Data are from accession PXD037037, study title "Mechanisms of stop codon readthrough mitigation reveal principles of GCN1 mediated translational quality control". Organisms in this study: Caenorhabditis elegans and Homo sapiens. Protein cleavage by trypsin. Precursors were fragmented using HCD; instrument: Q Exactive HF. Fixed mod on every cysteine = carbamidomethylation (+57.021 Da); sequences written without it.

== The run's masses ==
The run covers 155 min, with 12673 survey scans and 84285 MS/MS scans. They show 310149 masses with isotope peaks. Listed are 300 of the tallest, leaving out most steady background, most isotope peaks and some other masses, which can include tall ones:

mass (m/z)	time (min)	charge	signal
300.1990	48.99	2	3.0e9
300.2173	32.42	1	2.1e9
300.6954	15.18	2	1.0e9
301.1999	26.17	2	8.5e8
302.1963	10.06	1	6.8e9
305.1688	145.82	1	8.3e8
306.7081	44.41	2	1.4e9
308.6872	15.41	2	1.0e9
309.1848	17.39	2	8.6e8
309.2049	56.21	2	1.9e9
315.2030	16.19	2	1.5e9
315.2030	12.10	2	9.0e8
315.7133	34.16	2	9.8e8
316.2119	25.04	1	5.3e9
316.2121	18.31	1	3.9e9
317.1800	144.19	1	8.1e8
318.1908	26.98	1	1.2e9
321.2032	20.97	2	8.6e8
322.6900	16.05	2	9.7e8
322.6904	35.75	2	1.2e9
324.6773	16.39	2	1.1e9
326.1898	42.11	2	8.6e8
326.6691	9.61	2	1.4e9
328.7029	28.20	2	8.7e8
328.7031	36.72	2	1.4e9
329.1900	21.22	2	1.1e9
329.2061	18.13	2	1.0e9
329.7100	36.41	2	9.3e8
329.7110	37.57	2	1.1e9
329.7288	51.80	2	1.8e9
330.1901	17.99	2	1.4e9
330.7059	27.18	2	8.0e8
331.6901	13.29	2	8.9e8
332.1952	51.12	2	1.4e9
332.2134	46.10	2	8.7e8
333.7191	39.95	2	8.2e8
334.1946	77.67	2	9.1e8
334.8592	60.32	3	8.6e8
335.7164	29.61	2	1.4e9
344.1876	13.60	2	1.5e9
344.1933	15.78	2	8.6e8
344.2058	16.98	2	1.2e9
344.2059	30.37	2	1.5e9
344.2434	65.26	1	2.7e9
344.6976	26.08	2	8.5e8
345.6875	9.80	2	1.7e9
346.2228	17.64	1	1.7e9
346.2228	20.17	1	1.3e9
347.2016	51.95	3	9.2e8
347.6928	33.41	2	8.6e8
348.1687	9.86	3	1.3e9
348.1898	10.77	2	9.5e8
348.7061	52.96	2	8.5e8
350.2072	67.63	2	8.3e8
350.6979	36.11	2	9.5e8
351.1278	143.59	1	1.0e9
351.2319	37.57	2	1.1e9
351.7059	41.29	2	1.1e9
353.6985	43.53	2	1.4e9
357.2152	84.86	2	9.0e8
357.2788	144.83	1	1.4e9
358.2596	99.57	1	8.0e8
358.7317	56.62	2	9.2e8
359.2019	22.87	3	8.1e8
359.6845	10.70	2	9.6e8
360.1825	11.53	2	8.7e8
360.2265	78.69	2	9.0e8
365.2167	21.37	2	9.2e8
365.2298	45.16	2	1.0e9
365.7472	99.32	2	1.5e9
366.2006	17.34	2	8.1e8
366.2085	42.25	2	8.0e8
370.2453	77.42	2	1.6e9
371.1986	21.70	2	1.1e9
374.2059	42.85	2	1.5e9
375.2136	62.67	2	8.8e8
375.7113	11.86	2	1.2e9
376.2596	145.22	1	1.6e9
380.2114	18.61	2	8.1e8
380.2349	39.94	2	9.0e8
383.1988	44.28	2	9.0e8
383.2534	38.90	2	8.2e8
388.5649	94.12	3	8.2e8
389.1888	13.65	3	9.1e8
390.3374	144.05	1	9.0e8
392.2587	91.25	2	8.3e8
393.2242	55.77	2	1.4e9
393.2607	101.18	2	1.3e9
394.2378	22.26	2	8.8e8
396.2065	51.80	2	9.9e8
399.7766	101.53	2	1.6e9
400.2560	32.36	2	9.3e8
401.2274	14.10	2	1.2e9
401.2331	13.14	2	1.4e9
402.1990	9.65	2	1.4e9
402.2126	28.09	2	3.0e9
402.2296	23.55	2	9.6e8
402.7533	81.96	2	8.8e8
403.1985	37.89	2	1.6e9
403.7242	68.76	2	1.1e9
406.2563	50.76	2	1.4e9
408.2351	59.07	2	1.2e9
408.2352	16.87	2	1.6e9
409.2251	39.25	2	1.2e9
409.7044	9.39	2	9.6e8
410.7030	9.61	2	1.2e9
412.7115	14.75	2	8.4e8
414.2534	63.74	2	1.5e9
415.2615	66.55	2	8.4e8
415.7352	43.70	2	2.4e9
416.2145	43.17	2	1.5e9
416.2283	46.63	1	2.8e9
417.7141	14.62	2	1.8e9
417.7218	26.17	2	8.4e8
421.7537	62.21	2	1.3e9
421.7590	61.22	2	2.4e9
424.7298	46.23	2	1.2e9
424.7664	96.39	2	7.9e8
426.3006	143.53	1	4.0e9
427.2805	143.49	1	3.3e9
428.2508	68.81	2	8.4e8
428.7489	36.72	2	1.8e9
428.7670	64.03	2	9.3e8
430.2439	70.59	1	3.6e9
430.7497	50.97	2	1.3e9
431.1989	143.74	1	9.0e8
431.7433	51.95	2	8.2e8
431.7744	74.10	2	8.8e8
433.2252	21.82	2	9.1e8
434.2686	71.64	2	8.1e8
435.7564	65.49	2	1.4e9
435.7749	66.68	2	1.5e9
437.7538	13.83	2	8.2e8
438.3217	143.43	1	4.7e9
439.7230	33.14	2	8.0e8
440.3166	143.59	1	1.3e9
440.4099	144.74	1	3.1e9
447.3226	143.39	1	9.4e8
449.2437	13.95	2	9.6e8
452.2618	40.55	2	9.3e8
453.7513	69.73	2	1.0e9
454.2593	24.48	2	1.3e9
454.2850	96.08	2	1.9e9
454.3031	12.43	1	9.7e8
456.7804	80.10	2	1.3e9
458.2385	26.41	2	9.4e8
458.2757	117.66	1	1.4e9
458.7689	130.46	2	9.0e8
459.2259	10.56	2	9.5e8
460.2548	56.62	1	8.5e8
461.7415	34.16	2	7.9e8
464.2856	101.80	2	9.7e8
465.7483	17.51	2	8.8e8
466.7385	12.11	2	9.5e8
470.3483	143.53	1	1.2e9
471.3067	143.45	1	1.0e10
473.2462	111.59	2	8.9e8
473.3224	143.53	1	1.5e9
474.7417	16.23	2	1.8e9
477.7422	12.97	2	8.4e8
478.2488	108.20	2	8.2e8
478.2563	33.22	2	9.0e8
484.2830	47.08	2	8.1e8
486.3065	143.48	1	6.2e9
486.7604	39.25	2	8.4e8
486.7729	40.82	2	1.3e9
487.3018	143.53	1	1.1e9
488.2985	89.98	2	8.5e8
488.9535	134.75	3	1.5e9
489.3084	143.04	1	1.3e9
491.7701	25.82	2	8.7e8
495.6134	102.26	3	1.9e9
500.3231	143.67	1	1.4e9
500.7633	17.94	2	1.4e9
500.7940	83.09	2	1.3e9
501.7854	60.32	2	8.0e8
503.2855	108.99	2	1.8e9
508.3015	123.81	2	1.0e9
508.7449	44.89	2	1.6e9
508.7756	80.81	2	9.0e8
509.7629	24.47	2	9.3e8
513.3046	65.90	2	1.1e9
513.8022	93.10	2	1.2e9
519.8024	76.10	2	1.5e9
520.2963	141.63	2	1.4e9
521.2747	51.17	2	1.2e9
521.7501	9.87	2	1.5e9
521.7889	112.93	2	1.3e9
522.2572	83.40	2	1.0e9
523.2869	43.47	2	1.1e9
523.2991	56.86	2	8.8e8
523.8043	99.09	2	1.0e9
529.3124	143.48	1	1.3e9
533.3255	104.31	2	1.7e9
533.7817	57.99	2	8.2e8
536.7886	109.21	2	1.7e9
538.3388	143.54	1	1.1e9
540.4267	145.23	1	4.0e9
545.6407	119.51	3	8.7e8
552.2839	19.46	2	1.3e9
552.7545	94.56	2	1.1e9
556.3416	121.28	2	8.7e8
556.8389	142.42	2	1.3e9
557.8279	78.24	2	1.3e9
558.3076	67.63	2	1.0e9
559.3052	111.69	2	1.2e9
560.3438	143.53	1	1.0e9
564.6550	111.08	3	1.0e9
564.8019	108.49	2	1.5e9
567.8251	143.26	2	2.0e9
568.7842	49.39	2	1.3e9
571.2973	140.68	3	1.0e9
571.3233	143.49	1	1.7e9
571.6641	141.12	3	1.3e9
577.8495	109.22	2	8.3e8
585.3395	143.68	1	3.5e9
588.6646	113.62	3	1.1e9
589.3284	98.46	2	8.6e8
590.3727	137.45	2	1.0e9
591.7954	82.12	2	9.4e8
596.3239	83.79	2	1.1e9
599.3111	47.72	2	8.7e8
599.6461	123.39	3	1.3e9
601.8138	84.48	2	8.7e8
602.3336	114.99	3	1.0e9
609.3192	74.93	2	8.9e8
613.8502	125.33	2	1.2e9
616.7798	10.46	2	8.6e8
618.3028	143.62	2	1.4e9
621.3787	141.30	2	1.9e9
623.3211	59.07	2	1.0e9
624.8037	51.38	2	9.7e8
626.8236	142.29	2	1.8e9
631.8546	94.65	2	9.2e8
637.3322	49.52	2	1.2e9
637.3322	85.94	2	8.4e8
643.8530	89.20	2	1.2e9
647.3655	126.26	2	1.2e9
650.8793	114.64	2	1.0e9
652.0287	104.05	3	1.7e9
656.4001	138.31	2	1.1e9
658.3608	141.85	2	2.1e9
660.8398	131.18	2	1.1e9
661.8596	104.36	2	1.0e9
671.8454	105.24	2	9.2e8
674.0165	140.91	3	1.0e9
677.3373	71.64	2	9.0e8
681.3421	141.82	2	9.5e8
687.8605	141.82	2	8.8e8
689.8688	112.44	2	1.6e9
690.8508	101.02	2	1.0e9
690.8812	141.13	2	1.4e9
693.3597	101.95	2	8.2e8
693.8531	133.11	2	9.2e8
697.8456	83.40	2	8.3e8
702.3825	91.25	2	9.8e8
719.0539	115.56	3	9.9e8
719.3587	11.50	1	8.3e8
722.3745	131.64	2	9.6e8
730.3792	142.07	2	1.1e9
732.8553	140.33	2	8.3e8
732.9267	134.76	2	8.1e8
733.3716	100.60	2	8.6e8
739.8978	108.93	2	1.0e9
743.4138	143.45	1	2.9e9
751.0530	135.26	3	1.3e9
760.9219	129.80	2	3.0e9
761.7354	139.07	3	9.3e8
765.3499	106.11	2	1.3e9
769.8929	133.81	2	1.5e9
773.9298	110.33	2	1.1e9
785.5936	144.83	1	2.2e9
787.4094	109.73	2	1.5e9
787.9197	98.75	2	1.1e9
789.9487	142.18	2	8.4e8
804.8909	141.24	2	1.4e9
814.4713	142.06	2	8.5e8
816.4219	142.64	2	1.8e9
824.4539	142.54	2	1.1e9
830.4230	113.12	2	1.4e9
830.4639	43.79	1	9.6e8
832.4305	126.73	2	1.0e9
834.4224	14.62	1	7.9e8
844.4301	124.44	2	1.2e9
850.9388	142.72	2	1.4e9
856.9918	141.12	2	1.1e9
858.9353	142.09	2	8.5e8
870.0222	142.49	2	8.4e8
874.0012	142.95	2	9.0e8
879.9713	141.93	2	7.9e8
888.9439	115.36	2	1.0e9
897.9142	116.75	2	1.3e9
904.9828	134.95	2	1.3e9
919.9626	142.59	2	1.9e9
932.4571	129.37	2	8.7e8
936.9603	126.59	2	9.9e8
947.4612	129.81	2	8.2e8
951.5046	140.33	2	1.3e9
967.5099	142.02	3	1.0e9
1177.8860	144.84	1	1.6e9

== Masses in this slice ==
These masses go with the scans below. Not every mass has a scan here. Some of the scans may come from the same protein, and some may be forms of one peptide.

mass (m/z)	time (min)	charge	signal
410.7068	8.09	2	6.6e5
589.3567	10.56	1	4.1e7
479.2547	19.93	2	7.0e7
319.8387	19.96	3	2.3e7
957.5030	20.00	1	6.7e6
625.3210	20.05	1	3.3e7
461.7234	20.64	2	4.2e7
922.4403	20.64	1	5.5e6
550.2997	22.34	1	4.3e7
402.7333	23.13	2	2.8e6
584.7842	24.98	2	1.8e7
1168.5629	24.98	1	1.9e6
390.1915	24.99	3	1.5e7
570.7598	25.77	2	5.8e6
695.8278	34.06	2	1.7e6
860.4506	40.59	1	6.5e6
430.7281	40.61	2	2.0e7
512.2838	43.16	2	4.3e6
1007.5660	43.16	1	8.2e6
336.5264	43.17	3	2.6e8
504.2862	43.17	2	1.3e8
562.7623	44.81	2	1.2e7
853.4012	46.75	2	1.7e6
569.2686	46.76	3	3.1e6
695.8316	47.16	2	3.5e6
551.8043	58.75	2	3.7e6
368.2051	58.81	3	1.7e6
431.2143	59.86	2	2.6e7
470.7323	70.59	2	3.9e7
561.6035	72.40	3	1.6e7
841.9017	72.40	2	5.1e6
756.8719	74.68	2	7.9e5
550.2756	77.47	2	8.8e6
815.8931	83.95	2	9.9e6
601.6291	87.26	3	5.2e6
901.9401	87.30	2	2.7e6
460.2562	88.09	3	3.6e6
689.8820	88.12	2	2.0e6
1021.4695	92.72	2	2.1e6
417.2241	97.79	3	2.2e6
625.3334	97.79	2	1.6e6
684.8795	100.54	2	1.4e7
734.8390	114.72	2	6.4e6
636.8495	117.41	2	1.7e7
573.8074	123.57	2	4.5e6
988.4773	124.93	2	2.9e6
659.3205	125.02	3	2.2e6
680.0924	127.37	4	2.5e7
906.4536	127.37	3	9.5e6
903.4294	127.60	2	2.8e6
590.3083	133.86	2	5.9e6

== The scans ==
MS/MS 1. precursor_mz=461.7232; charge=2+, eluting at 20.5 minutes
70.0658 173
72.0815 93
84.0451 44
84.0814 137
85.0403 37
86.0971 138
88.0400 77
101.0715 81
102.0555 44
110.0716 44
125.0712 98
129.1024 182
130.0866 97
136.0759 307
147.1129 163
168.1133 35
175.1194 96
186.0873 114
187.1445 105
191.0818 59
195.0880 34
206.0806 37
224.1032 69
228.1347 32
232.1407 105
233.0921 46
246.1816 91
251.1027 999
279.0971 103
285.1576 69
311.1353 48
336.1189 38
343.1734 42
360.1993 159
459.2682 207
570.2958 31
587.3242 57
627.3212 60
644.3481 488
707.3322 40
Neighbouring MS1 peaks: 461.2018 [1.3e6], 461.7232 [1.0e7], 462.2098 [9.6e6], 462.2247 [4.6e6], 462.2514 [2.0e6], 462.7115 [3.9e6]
Explained peaks:
ion	m/z
y1 +R	175.1194
y2 +G	232.1407
y3 +Q	360.1993
y4 +V	459.2682
y5 +Q	587.3242
y6 +G	644.3481
b2 +DY	279.0971
b3 +G	336.1189
y3-NH3	343.1734
y5-NH3	570.2958
y6-NH3	627.3212
a1	88.0400
a2	251.1027
internal GQ	186.0873
internal QV	228.1347
internal GQV	285.1576
imm V	72.0815
imm Q-NH3	84.0451
imm Q	101.0715
imm Y	136.0759
Proposed peptide: DYGQVQGR
Probability: 0.99

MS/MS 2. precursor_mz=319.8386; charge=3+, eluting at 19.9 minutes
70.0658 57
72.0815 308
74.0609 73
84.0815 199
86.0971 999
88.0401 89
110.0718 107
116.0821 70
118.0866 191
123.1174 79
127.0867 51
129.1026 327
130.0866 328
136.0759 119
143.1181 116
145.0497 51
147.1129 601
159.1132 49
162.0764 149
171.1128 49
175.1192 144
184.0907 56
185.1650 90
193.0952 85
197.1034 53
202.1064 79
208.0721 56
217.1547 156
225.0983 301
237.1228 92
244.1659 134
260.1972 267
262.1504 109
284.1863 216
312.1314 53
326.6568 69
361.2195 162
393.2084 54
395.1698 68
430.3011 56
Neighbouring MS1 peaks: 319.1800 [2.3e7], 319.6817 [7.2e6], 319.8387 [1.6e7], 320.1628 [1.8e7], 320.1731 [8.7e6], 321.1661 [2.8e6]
Explained peaks:
ion	m/z
y1 +K	147.1129
y1 2+	74.0609
y2 +I	260.1972
y4 +GL	430.3011
b2 +SH	225.0983
b3 +S	312.1314
y1-H2O	129.1026
y1-NH3	130.0866
b4-H2O	395.1698
a2	197.1034
internal GL-CO	143.1181
internal GL	171.1128
imm K-NH3	84.0815
imm L/I	86.0971
imm D	88.0401
imm H	110.0718
Proposed peptide: SHSTDGLIK
Probability: 0.99

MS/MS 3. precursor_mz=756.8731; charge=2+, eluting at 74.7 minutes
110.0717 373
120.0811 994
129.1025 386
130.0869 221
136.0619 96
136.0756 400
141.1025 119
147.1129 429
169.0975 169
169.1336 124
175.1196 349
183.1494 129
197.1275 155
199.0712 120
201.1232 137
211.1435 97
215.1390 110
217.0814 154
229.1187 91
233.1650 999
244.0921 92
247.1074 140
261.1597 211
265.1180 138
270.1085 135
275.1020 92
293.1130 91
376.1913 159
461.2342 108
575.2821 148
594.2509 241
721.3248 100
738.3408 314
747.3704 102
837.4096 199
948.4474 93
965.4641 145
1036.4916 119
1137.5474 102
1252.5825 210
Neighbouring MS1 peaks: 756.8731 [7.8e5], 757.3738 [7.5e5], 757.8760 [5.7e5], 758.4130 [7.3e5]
Explained peaks:
ion	m/z
y1 +K	147.1129
y4 +NEA	461.2342
y5 +N	575.2821
y6 +Y	738.3408
y7 +V	837.4096
y8 +Q	965.4641
y9 +A	1036.4916
y10 +T	1137.5474
y11 +D	1252.5825
b2 +FI	261.1597
b3 +D	376.1913
y1-H2O	129.1025
y1-NH3	130.0869
y2-NH3	201.1232
y6-NH3	721.3248
y8-NH3	948.4474
a2	233.1650
internal DT-H2O	199.0712
internal DT	217.0814
internal ID	229.1187
internal NE	244.0921
imm F	120.0811
imm Y	136.0756
Proposed peptide: FIDTAQVYNNEAK
Probability: 0.99

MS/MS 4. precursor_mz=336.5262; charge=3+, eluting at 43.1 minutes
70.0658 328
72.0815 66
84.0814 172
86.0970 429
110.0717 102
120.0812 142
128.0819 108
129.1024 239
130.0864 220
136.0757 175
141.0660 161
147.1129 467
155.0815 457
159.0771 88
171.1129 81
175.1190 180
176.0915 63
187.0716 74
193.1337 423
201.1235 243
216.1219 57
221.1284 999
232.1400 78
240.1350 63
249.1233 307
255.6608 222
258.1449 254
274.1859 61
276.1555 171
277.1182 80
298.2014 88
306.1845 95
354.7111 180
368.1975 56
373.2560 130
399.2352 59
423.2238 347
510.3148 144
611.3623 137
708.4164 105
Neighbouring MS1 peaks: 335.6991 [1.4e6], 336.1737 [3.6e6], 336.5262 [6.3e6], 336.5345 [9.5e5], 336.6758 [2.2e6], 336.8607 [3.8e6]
Explained peaks:
ion	m/z
y1 +R	175.1190
y2 +V	274.1859
y3 +V	373.2560
y4 +H	510.3148
y4 2+	255.6608
y5 +T	611.3623
y5 2+	306.1845
y6 +P	708.4164
y6 2+	354.7111
b2 +AD	187.0716
a2	159.0771
imm P	70.0658
imm V	72.0815
imm L/I	86.0970
imm H	110.0717
Proposed peptide: ADLPTHVVR
Probability: 0.99

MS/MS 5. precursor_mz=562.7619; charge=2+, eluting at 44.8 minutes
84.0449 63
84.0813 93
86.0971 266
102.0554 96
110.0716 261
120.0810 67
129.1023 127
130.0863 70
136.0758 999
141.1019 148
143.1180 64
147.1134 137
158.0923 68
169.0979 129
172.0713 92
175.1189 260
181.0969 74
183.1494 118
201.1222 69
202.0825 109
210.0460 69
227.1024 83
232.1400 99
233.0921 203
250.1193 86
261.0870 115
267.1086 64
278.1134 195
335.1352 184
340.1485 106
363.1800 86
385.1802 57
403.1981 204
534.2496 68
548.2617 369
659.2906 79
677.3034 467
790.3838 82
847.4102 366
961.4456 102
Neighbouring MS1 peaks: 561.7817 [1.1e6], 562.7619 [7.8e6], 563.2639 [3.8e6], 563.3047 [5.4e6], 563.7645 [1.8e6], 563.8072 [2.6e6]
Explained peaks:
ion	m/z
y1 +R	175.1189
y2 +G	232.1400
y3 +M	363.1800
y5 +GQ	548.2617
y6 +E	677.3034
y7 +L	790.3838
y8 +G	847.4102
y9 +N	961.4456
b2 +YN	278.1134
b3 +G	335.1352
y1-NH3	158.0923
y6-H2O	659.2906
b2-NH3	261.0870
a2	250.1193
internal NG	172.0713
imm E-H2O	84.0449
imm L/I	86.0971
imm E	102.0554
imm Y	136.0758
Proposed peptide: YNGLEGQMGR
Probability: 0.99

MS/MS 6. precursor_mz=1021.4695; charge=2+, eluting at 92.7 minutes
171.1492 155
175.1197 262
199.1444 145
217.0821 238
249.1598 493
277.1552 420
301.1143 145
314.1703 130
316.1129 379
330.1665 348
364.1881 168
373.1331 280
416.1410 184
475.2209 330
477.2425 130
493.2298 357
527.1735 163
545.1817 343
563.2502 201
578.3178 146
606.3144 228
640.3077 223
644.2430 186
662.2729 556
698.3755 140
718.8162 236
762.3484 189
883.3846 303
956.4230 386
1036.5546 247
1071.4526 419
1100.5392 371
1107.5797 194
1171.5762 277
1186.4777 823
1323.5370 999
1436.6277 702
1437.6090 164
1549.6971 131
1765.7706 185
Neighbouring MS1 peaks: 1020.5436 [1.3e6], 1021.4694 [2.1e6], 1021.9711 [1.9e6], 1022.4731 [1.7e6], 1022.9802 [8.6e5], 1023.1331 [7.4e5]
Explained peaks:
ion	m/z
y1 +R	175.1197
y4 +SNT	477.2425
y5 +Y	640.3077
y8 +CGV	956.4230
y9 +D	1071.4526
y10 +D	1186.4777
y11 +H	1323.5370
y11 2+	662.2729
y12 +L	1436.6277
y12 2+	718.8162
y13 +I	1549.6971
y15 +SE	1765.7706
y15 2+	883.3846
b2 +YI	277.1552
b3 +S	364.1881
b4 +E	493.2298
b5 +I	606.3144
b4-H2O	475.2209
a2	249.1598
a5	578.3178
internal SE	217.0821
internal ISE	330.1665
Proposed peptide: YISEILHDDCGVYSNTR
Probability: 0.99

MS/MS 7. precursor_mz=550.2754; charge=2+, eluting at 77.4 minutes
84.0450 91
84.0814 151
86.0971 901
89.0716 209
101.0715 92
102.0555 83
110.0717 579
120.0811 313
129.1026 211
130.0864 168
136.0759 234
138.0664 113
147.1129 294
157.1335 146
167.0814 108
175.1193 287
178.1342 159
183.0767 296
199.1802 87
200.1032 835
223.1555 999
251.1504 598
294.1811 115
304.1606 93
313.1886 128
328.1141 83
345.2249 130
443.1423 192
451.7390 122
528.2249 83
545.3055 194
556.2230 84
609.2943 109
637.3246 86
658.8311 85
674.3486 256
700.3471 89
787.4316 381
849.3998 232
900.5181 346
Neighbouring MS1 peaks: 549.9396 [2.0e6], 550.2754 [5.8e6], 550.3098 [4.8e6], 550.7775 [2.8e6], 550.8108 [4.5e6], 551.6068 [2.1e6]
Explained peaks:
ion	m/z
y1 +K	147.1129
y2 +F	294.1811
y5 +DDL	637.3246
y7 +PN[Deamidated]	849.3998
b2 +HL	251.1504
y1-H2O	129.1026
y1-NH3	130.0864
a2	223.1555
internal PN[Deamidated]D	328.1141
internal PN[Deamidated]DD	443.1423
internal PN[Deamidated]DDL	556.2230
imm K-NH3	84.0814
imm L/I	86.0971
imm H	110.0717
imm F	120.0811
Proposed peptide: HLPN[Deamidated]DDLFK
Probability: 0.95

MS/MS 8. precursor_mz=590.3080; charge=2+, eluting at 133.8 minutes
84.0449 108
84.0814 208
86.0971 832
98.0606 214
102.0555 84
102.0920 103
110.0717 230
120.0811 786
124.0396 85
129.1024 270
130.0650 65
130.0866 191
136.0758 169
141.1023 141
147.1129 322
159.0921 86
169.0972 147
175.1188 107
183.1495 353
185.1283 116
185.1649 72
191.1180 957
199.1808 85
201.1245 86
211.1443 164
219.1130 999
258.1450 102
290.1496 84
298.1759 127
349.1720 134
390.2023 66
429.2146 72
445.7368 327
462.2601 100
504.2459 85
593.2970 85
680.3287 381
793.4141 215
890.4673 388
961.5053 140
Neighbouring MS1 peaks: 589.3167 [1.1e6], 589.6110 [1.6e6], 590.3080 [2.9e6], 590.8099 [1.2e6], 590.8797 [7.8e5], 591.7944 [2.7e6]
Explained peaks: none made
Proposed peptide: not identified

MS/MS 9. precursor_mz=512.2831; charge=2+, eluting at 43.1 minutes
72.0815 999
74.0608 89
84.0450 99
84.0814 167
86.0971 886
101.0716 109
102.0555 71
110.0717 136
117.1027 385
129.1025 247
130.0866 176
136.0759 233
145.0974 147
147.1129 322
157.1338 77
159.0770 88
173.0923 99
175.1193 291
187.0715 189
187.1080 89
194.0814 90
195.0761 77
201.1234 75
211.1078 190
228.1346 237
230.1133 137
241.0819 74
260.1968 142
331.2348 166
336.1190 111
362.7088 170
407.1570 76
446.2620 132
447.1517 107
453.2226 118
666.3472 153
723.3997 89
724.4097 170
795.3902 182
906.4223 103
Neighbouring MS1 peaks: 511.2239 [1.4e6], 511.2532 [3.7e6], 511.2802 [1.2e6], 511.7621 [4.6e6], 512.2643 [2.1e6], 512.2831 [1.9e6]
Explained peaks: none made
Proposed peptide: unassigned

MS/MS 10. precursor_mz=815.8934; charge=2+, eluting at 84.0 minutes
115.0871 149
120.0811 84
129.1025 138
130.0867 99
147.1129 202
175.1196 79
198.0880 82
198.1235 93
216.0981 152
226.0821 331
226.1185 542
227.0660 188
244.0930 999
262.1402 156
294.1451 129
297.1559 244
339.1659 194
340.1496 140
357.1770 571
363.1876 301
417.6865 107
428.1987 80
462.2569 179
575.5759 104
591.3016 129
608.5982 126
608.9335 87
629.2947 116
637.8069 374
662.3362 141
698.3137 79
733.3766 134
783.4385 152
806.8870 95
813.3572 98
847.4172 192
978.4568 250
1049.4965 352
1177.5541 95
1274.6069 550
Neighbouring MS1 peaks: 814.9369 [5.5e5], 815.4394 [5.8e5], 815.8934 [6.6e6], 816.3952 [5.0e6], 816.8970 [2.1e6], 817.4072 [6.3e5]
Explained peaks:
ion	m/z
y1 +K	147.1129
y2 +D	262.1402
y3 +T	363.1876
y4 +V	462.2569
y5 +E	591.3016
y6 +A	662.3362
y7 +A	733.3766
y8 +N	847.4172
y9 +M	978.4568
y10 +A	1049.4965
y11 +Q	1177.5541
y12 +P	1274.6069
y12 2+	637.8069
b2 +QD	244.0930
b3 +L	357.1770
y1-H2O	129.1025
y1-NH3	130.0867
y12-NH3 2+	629.2947
b2-H2O	226.0821
b2-NH3	227.0660
b3-H2O	339.1659
b3-NH3	340.1496
a2	216.0981
precursor-H2O 2+	806.8870
internal PQ-CO	198.1235
internal PQ	226.1185
internal PQA	297.1559
internal PQAM	428.1987
Proposed peptide: QDLPQAMNAAEVTDK
Probability: 0.99

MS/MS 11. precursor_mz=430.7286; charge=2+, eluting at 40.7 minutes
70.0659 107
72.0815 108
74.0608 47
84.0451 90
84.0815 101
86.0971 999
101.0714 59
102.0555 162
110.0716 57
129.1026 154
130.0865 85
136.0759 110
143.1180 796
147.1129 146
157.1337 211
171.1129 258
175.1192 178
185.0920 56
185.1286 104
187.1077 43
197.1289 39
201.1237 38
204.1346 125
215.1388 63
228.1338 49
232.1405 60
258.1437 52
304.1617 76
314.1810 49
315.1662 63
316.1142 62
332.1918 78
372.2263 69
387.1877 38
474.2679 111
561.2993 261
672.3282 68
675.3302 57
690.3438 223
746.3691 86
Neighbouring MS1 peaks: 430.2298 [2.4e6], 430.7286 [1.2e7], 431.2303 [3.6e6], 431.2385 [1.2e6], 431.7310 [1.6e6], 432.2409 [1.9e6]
Explained peaks:
ion	m/z
y1 +R	175.1192
y2 +E	304.1617
y4 +GL	474.2679
y5 +S	561.2993
y6 +E	690.3438
b2 +GL	171.1129
b4 +ES	387.1877
y6-H2O	672.3282
a2	143.1180
internal SGL	258.1437
imm E-H2O	84.0451
imm L/I	86.0971
imm E	102.0555
Proposed peptide: GLESGLER
Probability: 0.85
Close rivals: other (prob. 0.15)

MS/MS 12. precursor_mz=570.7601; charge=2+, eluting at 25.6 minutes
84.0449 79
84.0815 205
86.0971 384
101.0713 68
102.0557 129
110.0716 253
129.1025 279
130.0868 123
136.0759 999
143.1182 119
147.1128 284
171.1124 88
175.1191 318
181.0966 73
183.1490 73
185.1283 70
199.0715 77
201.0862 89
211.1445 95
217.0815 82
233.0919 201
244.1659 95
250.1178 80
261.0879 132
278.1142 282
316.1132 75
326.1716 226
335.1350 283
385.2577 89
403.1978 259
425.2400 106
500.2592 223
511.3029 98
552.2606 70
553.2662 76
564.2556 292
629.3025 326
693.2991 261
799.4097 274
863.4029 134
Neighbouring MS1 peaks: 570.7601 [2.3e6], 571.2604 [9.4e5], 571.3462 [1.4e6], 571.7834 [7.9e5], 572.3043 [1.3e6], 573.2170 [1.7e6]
Compared with scan 5, the neutral mass is about 16.00 Da heavier. The peaks in common include scan 5's b2, b3 and y1. Shifted by that mass: scan 5's y5 to 564.2556, y6 to 693.2991, y8 to 863.4029.
Explained peaks:
ion	m/z
y1 +R	175.1191
y5	564.2556
y6 +E	693.2991
y8 +GL	863.4029
b2 +YN	278.1142
b3 +G	335.1350
y5-CH4SO	500.2592
y6-CH4SO	629.3025
y8-CH4SO	799.4097
b2-NH3	261.0879
a2	250.1178
internal GL-CO	143.1182
internal GL	171.1124
imm E-H2O	84.0449
imm L/I	86.0971
imm Q	101.0713
imm E	102.0557
imm Y	136.0759
Proposed peptide: YNGLEGQM[Oxidation]GR
Probability: 0.99

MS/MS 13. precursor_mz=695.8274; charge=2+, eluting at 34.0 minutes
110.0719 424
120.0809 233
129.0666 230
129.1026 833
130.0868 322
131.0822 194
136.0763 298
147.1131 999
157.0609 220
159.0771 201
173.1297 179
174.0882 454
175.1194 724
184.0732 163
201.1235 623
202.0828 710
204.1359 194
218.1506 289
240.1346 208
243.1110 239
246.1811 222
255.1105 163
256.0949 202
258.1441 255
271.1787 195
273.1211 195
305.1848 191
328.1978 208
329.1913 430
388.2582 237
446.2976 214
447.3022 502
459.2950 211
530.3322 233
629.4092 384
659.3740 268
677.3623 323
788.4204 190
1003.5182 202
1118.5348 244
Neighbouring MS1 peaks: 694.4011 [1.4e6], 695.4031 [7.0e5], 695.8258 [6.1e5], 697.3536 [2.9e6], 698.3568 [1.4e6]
Explained peaks:
ion	m/z
y1 +K	147.1131
y2 +A	218.1506
y4 +GL	388.2582
y5 +A	459.2950
y6 +A	530.3322
y7 +E	659.3740
y8 +E	788.4204
y10 +TN	1003.5182
y11 +D	1118.5348
b2 +NS	202.0828
b3 +A	273.1211
y1-H2O	129.1026
y1-NH3	130.0868
y2-NH3	201.1235
b2-H2O	184.0732
b3-H2O	255.1105
b3-NH3	256.0949
a2	174.0882
internal AG	129.0666
internal SA-CO	131.0822
internal SA	159.0771
Proposed peptide: NSADTNEEAAGLAK
Probability: 0.99

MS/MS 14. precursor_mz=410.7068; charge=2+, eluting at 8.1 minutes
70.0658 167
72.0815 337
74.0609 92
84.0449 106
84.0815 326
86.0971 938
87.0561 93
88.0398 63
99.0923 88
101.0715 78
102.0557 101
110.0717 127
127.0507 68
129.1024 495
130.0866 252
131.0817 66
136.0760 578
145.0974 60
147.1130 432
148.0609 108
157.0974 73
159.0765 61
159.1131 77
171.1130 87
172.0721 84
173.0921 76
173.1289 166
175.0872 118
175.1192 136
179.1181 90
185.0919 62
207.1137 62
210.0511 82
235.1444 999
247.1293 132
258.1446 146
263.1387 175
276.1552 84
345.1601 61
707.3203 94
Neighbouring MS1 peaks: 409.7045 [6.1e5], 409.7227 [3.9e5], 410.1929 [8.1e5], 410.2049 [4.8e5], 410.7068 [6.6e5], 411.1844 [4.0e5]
Explained peaks:
ion	m/z
y1 +K	147.1130
y2 +E	276.1552
y7	707.3203
b2 +LG	171.1130
y1-H2O	129.1024
y1-NH3	130.0866
y2-H2O	258.1446
y7-H2O 2+	345.1601
imm T	74.0609
imm E-H2O	84.0449
imm K-NH3	84.0815
imm L/I	86.0971
imm D	88.0398
imm E	102.0557
Proposed peptide: LGTASDEK
Probability: 0.98

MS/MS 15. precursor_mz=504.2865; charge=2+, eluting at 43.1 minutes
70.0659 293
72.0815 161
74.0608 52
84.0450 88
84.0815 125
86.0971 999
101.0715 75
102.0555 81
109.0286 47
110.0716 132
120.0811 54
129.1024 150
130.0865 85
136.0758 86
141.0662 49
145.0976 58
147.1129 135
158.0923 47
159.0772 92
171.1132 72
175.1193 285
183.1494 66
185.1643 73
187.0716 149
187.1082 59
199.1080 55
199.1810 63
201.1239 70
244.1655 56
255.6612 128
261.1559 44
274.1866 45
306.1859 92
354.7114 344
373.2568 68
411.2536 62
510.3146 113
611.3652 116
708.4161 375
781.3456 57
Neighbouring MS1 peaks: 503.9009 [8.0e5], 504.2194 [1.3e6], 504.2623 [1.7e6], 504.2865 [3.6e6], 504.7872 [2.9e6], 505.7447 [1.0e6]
The same neutral mass as scan 4, at another charge and at about the same time. Shared peaks include that scan's y2, y3, y4, y4 2+, y5, y5 2+, y6 and y6 2+.
Explained peaks:
ion	m/z
y1 +R	175.1193
y2 +V	274.1866
y3 +V	373.2568
y4 +H	510.3146
y4 2+	255.6612
y5 +T	611.3652
y5 2+	306.1859
y6 +P	708.4161
y6 2+	354.7114
y7 2+ +L	411.2536
b2 +AD	187.0716
y1-NH3	158.0923
a2	159.0772
internal PT-CO	171.1132
internal PT	199.1080
imm P	70.0659
imm V	72.0815
imm T	74.0608
imm L/I	86.0971
imm H	110.0716
Proposed peptide: ADLPTHVVR
Probability: 0.99

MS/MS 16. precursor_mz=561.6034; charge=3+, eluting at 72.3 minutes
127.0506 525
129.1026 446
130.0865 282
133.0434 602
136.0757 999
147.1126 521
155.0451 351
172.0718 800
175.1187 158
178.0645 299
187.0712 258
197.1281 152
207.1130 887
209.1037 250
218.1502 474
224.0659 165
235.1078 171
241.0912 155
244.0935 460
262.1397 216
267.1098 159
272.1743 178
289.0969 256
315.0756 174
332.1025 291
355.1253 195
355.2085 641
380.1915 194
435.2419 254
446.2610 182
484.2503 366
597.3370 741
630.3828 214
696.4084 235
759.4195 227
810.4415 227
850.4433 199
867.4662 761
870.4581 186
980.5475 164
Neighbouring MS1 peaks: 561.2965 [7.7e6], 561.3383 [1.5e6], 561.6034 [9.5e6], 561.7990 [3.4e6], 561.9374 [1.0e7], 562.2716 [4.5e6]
Explained peaks:
ion	m/z
y1 +K	147.1126
y2 +A	218.1502
y3 +H	355.2085
y4 +E	484.2503
y5 +L	597.3370
y6 +V	696.4084
y7 +N	810.4415
y8 +G	867.4662
y9 +I	980.5475
b2 +GN	172.0718
b3 +C	332.1025
y1-H2O	129.1026
y1-NH3	130.0865
y8-NH3	850.4433
b2-NH3	155.0451
b3-NH3	315.0756
internal GE	187.0712
internal HA	209.1037
internal GGE	244.0935
internal EH	267.1098
internal CQ	289.0969
internal LEH	380.1915
imm C(cam)	133.0434
Proposed peptide: GNCQGGEIGNVLEHAK
Probability: 0.99

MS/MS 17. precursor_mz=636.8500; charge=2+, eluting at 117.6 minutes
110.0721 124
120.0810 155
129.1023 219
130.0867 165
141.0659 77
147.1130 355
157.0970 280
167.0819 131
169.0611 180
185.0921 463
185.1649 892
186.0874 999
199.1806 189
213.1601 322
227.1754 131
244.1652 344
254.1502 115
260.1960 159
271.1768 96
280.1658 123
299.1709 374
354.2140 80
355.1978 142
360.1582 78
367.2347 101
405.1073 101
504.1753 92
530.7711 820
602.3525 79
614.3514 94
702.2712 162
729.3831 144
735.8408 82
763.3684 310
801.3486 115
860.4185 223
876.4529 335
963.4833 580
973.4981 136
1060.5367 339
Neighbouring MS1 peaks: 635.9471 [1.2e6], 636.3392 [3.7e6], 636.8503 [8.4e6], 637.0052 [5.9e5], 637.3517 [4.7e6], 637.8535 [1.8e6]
Explained peaks: none made
Proposed peptide: unknown

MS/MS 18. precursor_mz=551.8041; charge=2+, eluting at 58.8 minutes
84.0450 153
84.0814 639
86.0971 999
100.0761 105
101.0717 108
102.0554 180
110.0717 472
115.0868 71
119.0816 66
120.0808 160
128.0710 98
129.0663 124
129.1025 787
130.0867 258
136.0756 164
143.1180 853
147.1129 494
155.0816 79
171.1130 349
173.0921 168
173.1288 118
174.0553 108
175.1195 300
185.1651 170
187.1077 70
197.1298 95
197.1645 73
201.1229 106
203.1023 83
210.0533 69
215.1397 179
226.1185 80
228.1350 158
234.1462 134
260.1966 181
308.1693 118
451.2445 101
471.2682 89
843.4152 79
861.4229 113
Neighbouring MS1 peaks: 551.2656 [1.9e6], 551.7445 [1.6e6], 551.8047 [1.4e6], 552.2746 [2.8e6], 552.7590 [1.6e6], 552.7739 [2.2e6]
Explained peaks:
ion	m/z
y1 +K	147.1129
y2 +L	260.1966
y7	861.4229
b7	843.4152
y1-H2O	129.1025
y1-NH3	130.0867
b4-NH3 2+	234.1462
imm E-H2O	84.0450
imm K-NH3	84.0814
imm L/I	86.0971
imm E	102.0554
Proposed peptide: KIELDEDLK
Probability: 0.90

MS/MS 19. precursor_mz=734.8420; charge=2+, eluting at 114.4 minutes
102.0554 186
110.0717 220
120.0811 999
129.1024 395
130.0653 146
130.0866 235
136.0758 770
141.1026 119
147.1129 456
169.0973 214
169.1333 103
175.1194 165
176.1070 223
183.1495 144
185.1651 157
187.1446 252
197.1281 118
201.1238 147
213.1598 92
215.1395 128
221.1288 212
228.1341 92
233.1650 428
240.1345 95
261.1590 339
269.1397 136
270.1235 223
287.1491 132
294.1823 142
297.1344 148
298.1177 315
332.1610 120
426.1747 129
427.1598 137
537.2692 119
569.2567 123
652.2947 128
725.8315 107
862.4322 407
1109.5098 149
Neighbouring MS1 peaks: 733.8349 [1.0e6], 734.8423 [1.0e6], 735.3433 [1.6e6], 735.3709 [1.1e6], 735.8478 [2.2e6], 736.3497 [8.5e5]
Explained peaks:
ion	m/z
y1 +K	147.1129
y2 +F	294.1823
y4 +NE	537.2692
y5 +D	652.2947
y7 +PI	862.4322
y1-H2O	129.1024
y1-NH3	130.0866
y9-NH3 2+	569.2567
b2-H2O	297.1344
b2-NH3	298.1177
b3-H2O	426.1747
b3-NH3	427.1598
a2	287.1491
precursor-H2O 2+	725.8315
imm E	102.0554
imm F	120.0811
imm Y	136.0758
Proposed peptide: QWEYPIDNEFK
Probability: 0.99

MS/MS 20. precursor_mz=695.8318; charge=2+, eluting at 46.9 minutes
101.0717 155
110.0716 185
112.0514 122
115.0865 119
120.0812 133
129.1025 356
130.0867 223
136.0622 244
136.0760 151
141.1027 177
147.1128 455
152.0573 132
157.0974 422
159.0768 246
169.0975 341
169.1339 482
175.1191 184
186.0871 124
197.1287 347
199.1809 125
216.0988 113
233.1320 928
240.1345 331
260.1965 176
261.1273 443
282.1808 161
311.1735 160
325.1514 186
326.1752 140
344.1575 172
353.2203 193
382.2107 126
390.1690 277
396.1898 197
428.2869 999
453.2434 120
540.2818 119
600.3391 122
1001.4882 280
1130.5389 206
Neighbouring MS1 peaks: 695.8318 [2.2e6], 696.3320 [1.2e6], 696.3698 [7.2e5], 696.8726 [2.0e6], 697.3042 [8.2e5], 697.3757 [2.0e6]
Explained peaks: none made
Proposed peptide: unassigned

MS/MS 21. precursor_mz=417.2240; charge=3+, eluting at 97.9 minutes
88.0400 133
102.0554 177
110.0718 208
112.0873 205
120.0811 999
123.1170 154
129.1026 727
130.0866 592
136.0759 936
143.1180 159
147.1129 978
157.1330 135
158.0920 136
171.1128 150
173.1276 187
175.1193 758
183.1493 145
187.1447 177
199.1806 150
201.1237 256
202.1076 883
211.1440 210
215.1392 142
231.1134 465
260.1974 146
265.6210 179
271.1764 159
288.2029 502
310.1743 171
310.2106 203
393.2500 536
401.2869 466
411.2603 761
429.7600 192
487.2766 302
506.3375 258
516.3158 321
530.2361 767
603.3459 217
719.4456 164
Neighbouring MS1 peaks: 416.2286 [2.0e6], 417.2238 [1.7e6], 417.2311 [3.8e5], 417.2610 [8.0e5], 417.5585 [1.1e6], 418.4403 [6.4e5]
Explained peaks:
ion	m/z
y1 +R	175.1193
y2 +L	288.2029
y3 +L	401.2869
y4 +D	516.3158
y5 +S	603.3459
y7 2+ +RV	429.7600
y8 2+ +D	487.2766
y1-NH3	158.0920
y2-NH3	271.1764
b4-H2O	530.2361
b4-H2O 2+	265.6210
a1	102.0554
imm D	88.0400
imm R-NH3	112.0873
imm F	120.0811
Proposed peptide: EFDRVSDLLR
Probability: 0.99

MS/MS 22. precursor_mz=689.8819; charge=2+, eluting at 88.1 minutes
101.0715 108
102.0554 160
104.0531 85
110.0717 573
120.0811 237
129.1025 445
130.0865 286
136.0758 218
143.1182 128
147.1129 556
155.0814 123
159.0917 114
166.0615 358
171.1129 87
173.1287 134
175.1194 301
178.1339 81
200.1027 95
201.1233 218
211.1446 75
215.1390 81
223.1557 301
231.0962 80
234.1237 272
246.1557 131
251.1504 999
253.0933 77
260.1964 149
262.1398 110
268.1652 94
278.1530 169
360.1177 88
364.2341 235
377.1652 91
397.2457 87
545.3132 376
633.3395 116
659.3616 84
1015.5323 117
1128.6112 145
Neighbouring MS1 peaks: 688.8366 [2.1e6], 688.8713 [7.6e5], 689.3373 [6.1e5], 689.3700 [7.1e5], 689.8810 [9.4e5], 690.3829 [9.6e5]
Explained peaks:
ion	m/z
y1 +K	147.1129
y2 +M	278.1530
y5 +PGL	545.3132
y6 +N	659.3616
y9 +EQV	1015.5323
y10 +L	1128.6112
y11 2+ +H	633.3395
b2 +LH	251.1504
b3 +L	364.2341
y1-H2O	129.1025
y1-NH3	130.0865
a2	223.1557
internal GL-CO	143.1182
internal PG	155.0814
internal GL	171.1129
internal PGL	268.1652
imm Q	101.0715
imm E	102.0554
imm M	104.0531
imm H	110.0717
Proposed peptide: LHLEQVNPGLMK
Probability: 0.99

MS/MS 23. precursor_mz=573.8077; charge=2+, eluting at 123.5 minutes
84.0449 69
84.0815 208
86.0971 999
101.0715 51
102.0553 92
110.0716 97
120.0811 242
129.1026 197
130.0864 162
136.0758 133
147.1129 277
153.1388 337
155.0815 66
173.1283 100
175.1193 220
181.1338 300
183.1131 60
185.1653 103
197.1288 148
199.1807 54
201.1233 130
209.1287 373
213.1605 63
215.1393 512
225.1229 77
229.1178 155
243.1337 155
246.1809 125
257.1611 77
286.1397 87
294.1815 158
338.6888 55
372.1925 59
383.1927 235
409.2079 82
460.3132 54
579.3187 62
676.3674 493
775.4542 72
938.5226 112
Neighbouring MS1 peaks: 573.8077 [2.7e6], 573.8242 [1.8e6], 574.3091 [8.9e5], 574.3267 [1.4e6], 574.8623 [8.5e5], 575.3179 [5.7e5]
Explained peaks:
ion	m/z
y1 +K	147.1129
y2 +F	294.1815
y3 +D	409.2079
y5 +GL	579.3187
y6 +P	676.3674
y6 2+	338.6888
b2 +EL	243.1337
y1-H2O	129.1026
y1-NH3	130.0864
b2-H2O	225.1229
a1	102.0553
a2	215.1393
internal PG	155.0815
internal LD-CO	201.1233
internal LD	229.1178
internal GLD	286.1397
internal LDPG	383.1927
imm E-H2O	84.0449
imm K-NH3	84.0815
imm L/I	86.0971
imm F	120.0811
Proposed peptide: ELLDPGLDFK
Probability: 0.95

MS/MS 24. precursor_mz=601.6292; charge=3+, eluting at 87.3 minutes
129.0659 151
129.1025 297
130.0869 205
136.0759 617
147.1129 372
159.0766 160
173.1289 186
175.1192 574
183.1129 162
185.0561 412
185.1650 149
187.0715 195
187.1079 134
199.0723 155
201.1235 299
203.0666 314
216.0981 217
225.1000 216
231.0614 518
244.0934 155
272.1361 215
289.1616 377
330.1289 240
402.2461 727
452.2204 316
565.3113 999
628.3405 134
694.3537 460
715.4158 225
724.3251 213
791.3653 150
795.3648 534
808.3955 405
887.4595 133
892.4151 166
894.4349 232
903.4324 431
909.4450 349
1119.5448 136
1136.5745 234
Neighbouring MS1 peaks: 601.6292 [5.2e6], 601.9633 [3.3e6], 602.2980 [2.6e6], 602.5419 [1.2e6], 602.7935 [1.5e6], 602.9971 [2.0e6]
Explained peaks:
ion	m/z
y1 +R	175.1192
y2 +N	289.1616
y3 +L	402.2461
y4 +Y	565.3113
y5 +E	694.3537
y6 +N	808.3955
y7 +T	909.4450
y10 +GAV	1136.5745
b2 +DD	231.0614
b3 +V	330.1289
b7	724.3251
b8 +A	795.3648
b9 +V	894.4349
y2-NH3	272.1361
y6-NH3	791.3653
y7-NH3	892.4151
y10-NH3	1119.5448
a2	203.0666
internal GA	129.0659
internal LS-CO	173.1289
internal LS-H2O	183.1129
internal LS	201.1235
internal TN	216.0981
internal SH	225.1000
internal NE	244.0934
imm Y	136.0759
Proposed peptide: DDVLSHGAVTNEYLNR
Probability: 0.99

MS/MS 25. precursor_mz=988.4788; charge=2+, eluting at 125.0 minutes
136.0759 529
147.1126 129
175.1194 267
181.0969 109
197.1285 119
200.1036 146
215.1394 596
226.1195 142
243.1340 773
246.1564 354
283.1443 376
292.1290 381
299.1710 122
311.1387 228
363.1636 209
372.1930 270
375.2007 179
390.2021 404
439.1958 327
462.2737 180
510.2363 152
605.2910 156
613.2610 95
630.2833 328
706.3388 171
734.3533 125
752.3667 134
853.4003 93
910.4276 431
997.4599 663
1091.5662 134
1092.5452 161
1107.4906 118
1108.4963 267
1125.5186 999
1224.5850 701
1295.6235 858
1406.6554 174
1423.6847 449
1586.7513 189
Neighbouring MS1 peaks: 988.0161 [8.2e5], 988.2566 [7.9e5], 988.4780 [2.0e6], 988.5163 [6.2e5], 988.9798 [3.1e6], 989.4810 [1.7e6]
Explained peaks:
ion	m/z
y1 +R	175.1194
y2 +A	246.1564
y3 +E	375.2007
y5 +TE	605.2910
y6 +T	706.3388
y7 +F	853.4003
y8 +G	910.4276
y9 +S	997.4599
y10 +Q	1125.5186
y11 +V	1224.5850
y12 +A	1295.6235
y13 +Q	1423.6847
y14 +Y	1586.7513
b2 +EI	243.1340
b3 +F	390.2021
b6 +YQA	752.3667
y10-NH3	1108.4963
y13-NH3	1406.6554
b3-H2O	372.1930
b6-H2O	734.3533
a2	215.1394
internal QA	200.1036
internal FY-CO	283.1443
internal YQ	292.1290
internal QAV	299.1710
internal FY	311.1387
internal YQA	363.1636
internal FYQ	439.1958
internal FYQA	510.2363
imm Y	136.0759
Proposed peptide: EIFYQAVQSGFTTEEAR
Probability: 0.99

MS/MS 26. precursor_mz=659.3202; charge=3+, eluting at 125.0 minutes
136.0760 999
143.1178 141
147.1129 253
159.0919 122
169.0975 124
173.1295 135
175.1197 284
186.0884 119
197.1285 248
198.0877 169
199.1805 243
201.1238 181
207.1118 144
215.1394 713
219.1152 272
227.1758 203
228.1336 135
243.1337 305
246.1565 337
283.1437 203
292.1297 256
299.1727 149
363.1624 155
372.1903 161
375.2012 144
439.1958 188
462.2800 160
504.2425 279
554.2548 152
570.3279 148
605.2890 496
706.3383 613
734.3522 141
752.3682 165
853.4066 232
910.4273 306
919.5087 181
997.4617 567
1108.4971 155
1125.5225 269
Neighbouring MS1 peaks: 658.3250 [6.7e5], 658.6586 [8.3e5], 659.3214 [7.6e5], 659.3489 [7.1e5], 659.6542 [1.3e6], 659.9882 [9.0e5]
Same neutral mass as scan 25, in a different charge state and at about the same time. The peaks in common include scan 25's y2, y3, y5, y6, y7, y8, y9 and y10.
Explained peaks:
ion	m/z
y1 +R	175.1197
y2 +A	246.1565
y3 +E	375.2012
y4 +E	504.2425
y5 +T	605.2890
y6 +T	706.3383
y7 +F	853.4066
y8 +G	910.4273
y9 +S	997.4617
y10 +Q	1125.5225
b2 +EI	243.1337
b6	752.3682
y10-NH3	1108.4971
y10-H2O 2+	554.2548
b3-H2O	372.1903
b6-H2O	734.3522
a2	215.1394
internal VQ	228.1336
internal YQ	292.1297
internal QAV	299.1727
internal FYQ	439.1958
imm Y	136.0760
Proposed peptide: EIFYQAVQSGFTTEEAR
Probability: 0.99

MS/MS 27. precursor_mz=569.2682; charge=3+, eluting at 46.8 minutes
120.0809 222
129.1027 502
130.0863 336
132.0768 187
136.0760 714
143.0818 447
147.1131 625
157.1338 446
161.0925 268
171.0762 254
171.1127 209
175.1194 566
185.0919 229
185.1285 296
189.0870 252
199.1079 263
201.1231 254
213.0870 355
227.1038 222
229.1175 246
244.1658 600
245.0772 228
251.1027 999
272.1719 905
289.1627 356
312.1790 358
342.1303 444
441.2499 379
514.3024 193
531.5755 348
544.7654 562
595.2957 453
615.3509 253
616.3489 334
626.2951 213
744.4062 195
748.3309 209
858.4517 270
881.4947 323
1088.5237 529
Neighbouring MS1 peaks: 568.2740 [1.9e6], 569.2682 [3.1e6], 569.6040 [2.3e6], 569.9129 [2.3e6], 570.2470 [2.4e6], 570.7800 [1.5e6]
Explained peaks:
ion	m/z
y1 +K	147.1131
y9	1088.5237
y9 2+	544.7654
y10 2+ +Y	626.2951
y12 2+ +DE	748.3309
y13 3+ +P	531.5755
y1-H2O	129.1027
y1-NH3	130.0863
internal PDE	342.1303
imm Y	136.0760
Proposed peptide: IPDEYPETAEREEK
Probability: 0.90

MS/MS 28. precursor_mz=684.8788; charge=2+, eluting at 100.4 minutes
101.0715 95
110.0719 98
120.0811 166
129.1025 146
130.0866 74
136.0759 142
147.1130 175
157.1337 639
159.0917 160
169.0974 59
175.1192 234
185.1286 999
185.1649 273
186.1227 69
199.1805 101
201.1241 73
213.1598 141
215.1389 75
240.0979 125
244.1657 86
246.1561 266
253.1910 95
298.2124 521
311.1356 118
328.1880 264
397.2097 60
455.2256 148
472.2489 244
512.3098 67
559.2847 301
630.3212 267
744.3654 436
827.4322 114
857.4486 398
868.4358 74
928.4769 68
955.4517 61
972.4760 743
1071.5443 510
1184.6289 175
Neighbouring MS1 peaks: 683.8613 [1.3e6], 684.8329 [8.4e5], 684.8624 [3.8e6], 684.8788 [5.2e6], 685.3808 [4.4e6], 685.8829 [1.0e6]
Explained peaks: none made
Proposed peptide: unidentified

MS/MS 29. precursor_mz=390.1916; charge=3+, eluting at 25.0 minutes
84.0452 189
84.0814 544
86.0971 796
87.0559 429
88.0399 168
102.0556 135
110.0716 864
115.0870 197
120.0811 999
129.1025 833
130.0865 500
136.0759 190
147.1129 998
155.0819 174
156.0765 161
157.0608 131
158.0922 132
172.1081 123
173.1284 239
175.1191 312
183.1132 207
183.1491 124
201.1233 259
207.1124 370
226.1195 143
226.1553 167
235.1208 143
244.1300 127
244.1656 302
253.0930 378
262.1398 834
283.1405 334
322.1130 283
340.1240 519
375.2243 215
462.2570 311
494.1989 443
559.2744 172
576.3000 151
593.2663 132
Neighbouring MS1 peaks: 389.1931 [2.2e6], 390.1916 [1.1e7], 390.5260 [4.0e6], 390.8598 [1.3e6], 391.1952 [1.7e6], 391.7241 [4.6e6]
Explained peaks:
ion	m/z
y1 +K	147.1129
y2 +D	262.1398
y3 +L	375.2243
y4 +S	462.2570
y5 +N	576.3000
b3 +SDH	340.1240
b5 +PG	494.1989
b6 +V	593.2663
y1-H2O	129.1025
y1-NH3	130.0865
y2-H2O	244.1300
y5-NH3	559.2744
b3-H2O	322.1130
internal PG	155.0819
internal SL-CO	173.1284
internal SL-H2O	183.1132
internal SL	201.1233
internal HP	235.1208
internal DH	253.0930
imm K-NH3	84.0814
imm L/I	86.0971
imm N	87.0559
imm D	88.0399
imm H	110.0716
Proposed peptide: SDHPGVNSLDK
Probability: 0.99

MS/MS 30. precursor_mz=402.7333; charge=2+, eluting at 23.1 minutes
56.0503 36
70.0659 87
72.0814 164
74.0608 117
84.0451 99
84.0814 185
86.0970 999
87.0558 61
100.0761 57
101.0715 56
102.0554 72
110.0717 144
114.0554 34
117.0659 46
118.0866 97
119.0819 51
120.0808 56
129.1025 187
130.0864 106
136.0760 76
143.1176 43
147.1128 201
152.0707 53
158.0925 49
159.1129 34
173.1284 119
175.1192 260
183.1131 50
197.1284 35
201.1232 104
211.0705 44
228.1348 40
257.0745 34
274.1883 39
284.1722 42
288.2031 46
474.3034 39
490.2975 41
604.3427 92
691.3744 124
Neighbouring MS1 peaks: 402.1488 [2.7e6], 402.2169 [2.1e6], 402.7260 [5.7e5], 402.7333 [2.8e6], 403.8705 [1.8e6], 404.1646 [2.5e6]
Explained peaks:
ion	m/z
y1 +R	175.1192
y2 +L	288.2031
y4 +TT	490.2975
y5 +N	604.3427
y6 +S	691.3744
b2 +LS	201.1232
y1-NH3	158.0925
b2-H2O	183.1131
a2	173.1284
imm T	74.0608
imm L/I	86.0970
imm N	87.0558
Proposed peptide: LSNTTLR
Probability: 0.85
Close rivals: other (prob. 0.15)

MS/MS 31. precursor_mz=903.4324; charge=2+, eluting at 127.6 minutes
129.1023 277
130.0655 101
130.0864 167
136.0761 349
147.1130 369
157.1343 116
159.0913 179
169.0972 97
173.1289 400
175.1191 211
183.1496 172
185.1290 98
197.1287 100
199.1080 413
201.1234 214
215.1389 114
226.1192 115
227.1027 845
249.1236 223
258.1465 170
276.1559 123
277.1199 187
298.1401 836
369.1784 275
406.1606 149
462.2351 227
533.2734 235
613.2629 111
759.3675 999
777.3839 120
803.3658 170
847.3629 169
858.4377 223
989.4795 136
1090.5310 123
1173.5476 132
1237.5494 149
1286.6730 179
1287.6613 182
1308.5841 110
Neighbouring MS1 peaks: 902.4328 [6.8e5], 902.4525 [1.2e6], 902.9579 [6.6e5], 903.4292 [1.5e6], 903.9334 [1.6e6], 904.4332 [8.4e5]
Explained peaks:
ion	m/z
y1 +K	147.1130
y2 +E	276.1559
y3 +W	462.2351
y4 +A	533.2734
y6 +PE	759.3675
y7 +V	858.4377
y8 +M	989.4795
y9 +T	1090.5310
y10 +M[Oxidation]	1237.5494
y11 +A	1308.5841
y14 2+ +PEA	803.3658
b2 +SL	201.1234
y1-H2O	129.1023
y1-NH3	130.0864
y2-H2O	258.1465
a2	173.1289
internal VP	197.1287
internal PE-CO	199.1080
internal PE	227.1027
internal PEA	298.1401
internal PEAA	369.1784
internal PEAWE	613.2629
imm W	159.0913
Proposed peptide: SLPEAAM[Oxidation]TMVPEAWEK
Probability: 0.99

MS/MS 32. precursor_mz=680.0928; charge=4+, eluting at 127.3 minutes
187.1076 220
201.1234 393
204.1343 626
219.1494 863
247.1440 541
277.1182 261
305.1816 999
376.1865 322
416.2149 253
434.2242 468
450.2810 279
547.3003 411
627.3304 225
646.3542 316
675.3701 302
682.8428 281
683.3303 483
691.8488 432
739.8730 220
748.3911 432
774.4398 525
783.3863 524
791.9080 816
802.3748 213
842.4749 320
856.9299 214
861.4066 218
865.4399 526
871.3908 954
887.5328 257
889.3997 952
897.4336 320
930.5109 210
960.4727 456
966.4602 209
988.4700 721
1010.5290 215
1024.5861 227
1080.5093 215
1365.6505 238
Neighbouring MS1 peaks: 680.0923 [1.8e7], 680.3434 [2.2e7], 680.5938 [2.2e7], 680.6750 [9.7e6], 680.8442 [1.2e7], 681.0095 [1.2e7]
Explained peaks:
ion	m/z
y2 +GK	204.1343
y3 +T	305.1816
y4 +E	434.2242
y6 +QI	675.3701
y7 +V	774.4398
y9 +HL	1024.5861
y11 2+ +ND	627.3304
y12 2+ +E	691.8488
y13 2+ +I	748.3911
y14 2+ +S	791.9080
y15 2+ +F	865.4399
b8	802.3748
b9 +S	889.3997
b10 +V	988.4700
y2-NH3	187.1076
y4-H2O	416.2149
y12-NH3	1365.6505
y12-H2O 2+	682.8428
y12-NH3 2+	683.3303
y13-NH3 2+	739.8730
y14-NH3 2+	783.3863
y15-NH3 2+	856.9299
b9-H2O	871.3908
a9	861.4066
a10	960.4727
internal SI	201.1234
Proposed peptide: TADGRDVSSVFSIENDHLVQIETGK
Probability: 0.99
Another precursor seems to contribute: VFEVSLGDLNNSEADFRK (3+), giving b2 247.1440, b3 376.1865, y3 450.2810, y8 966.4602, y9 1080.5093

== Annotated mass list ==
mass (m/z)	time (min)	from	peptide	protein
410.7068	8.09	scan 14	LGTASDEK	lbp-9
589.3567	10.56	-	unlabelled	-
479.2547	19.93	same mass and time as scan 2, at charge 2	SHSTDGLIK	cts-1
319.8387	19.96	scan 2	SHSTDGLIK	cts-1
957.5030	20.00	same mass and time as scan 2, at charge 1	SHSTDGLIK	cts-1
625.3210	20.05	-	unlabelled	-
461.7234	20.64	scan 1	DYGQVQGR	cpz-2
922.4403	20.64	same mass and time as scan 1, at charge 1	DYGQVQGR	cpz-2
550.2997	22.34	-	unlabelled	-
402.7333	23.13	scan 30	LSNTTLR	hxk-2
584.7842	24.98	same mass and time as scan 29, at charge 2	SDHPGVNSLDK	hxk-2
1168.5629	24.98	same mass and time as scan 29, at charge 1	SDHPGVNSLDK	hxk-2
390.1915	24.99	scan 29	SDHPGVNSLDK	hxk-2
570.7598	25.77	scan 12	YNGLEGQM[Oxidation]GR	4D656
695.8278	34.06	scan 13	NSADTNEEAAGLAK	4D656
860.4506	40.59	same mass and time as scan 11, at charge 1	GLESGLER	hxk-2
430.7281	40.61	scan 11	GLESGLER	hxk-2
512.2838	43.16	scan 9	unlabelled	-
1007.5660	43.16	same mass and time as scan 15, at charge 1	ADLPTHVVR	cts-1
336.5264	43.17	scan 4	ADLPTHVVR	cts-1
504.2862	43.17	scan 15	ADLPTHVVR	cts-1
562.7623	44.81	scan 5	YNGLEGQMGR	4D656
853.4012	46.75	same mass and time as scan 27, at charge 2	IPDEYPETAEREEK	DsbC domain-containing protein (O62520)
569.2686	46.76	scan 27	IPDEYPETAEREEK	DsbC domain-containing protein (O62520)
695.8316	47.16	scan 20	unlabelled	-
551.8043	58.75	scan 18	KIELDEDLK	glutamate synthase (NADH) (K8F7V7)
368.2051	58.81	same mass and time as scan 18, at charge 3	KIELDEDLK	glutamate synthase (NADH) (K8F7V7)
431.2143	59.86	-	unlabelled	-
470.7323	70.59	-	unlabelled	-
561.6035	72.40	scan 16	GNCQGGEIGNVLEHAK	cpz-2
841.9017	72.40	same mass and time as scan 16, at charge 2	GNCQGGEIGNVLEHAK	cpz-2
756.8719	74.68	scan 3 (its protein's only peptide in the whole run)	FIDTAQVYNNEAK	C35D10.6 (rests on one peptide)
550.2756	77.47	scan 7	HLPN[Deamidated]DDLFK	cts-1
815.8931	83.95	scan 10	QDLPQAMNAAEVTDK	arf-1
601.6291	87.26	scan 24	DDVLSHGAVTNEYLNR	glutamate synthase (NADH) (K8F7V7)
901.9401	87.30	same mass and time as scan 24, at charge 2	DDVLSHGAVTNEYLNR	glutamate synthase (NADH) (K8F7V7)
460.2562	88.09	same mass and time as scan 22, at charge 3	LHLEQVNPGLMK	glutamate synthase (NADH) (K8F7V7)
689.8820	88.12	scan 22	LHLEQVNPGLMK	glutamate synthase (NADH) (K8F7V7)
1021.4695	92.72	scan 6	YISEILHDDCGVYSNTR	hxk-2
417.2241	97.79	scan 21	EFDRVSDLLR	4D656
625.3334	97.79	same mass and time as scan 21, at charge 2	EFDRVSDLLR	4D656
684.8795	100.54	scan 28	unlabelled	-
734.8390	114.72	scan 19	QWEYPIDNEFK	mrps-31
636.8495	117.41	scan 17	unlabelled	-
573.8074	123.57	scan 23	ELLDPGLDFK	hxk-2
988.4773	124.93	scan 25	EIFYQAVQSGFTTEEAR	mrps-31
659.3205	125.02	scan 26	EIFYQAVQSGFTTEEAR	mrps-31
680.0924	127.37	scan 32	TADGRDVSSVFSIENDHLVQIETGK	lbp-9
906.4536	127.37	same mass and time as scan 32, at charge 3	TADGRDVSSVFSIENDHLVQIETGK	lbp-9
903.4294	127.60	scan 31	SLPEAAM[Oxidation]TMVPEAWEK	glutamate synthase (NADH) (K8F7V7)
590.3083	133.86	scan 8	unlabelled	-

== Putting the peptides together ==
- Scans 1 and 16: 2 peptides of cathepsin X (cpz-2, P92005). These scans cover residues 289-304 and 350-357 of its 467 residues.
- Scans 2, 4, 7 and 15: 3 peptides of Probable citrate synthase, mitochondrial (cts-1, P34575). These scans cover residues 147-155, 369-377 and 453-461 of its 468 residues.
- Scans 5, 12, 13 and 21: 3 peptides of Endoplasmic reticulum transmembrane protein (4D656, G5EBI0). These scans cover residues 73-82, 150-163 and 192-201 of its 213 residues.
- Scans 6, 11, 23, 29 and 30: 5 peptides of Phosphotransferase (hxk-2, Q9XU15). These scans cover residues 56-62, 75-82, 314-324, 367-383 and 458-467 of its 552 residues.
- Scans 14 and 32: 2 peptides of Fatty acid-binding protein homolog 9 (lbp-9, Q965W1). These scans cover residues 84-116 of its 152 residues.
- Scans 18, 22, 24 and 31: 4 peptides of glutamate synthase (NADH) (CELE_W07E11.1, K8F7V7). These scans cover residues 316-331, 425-433 and 458-485 of its 2185 residues.
- Scans 19, 25 and 26: 2 peptides of Small ribosomal subunit protein mS31 (mrps-31, Q09261). These scans cover residues 135-151 and 287-297 of its 383 residues.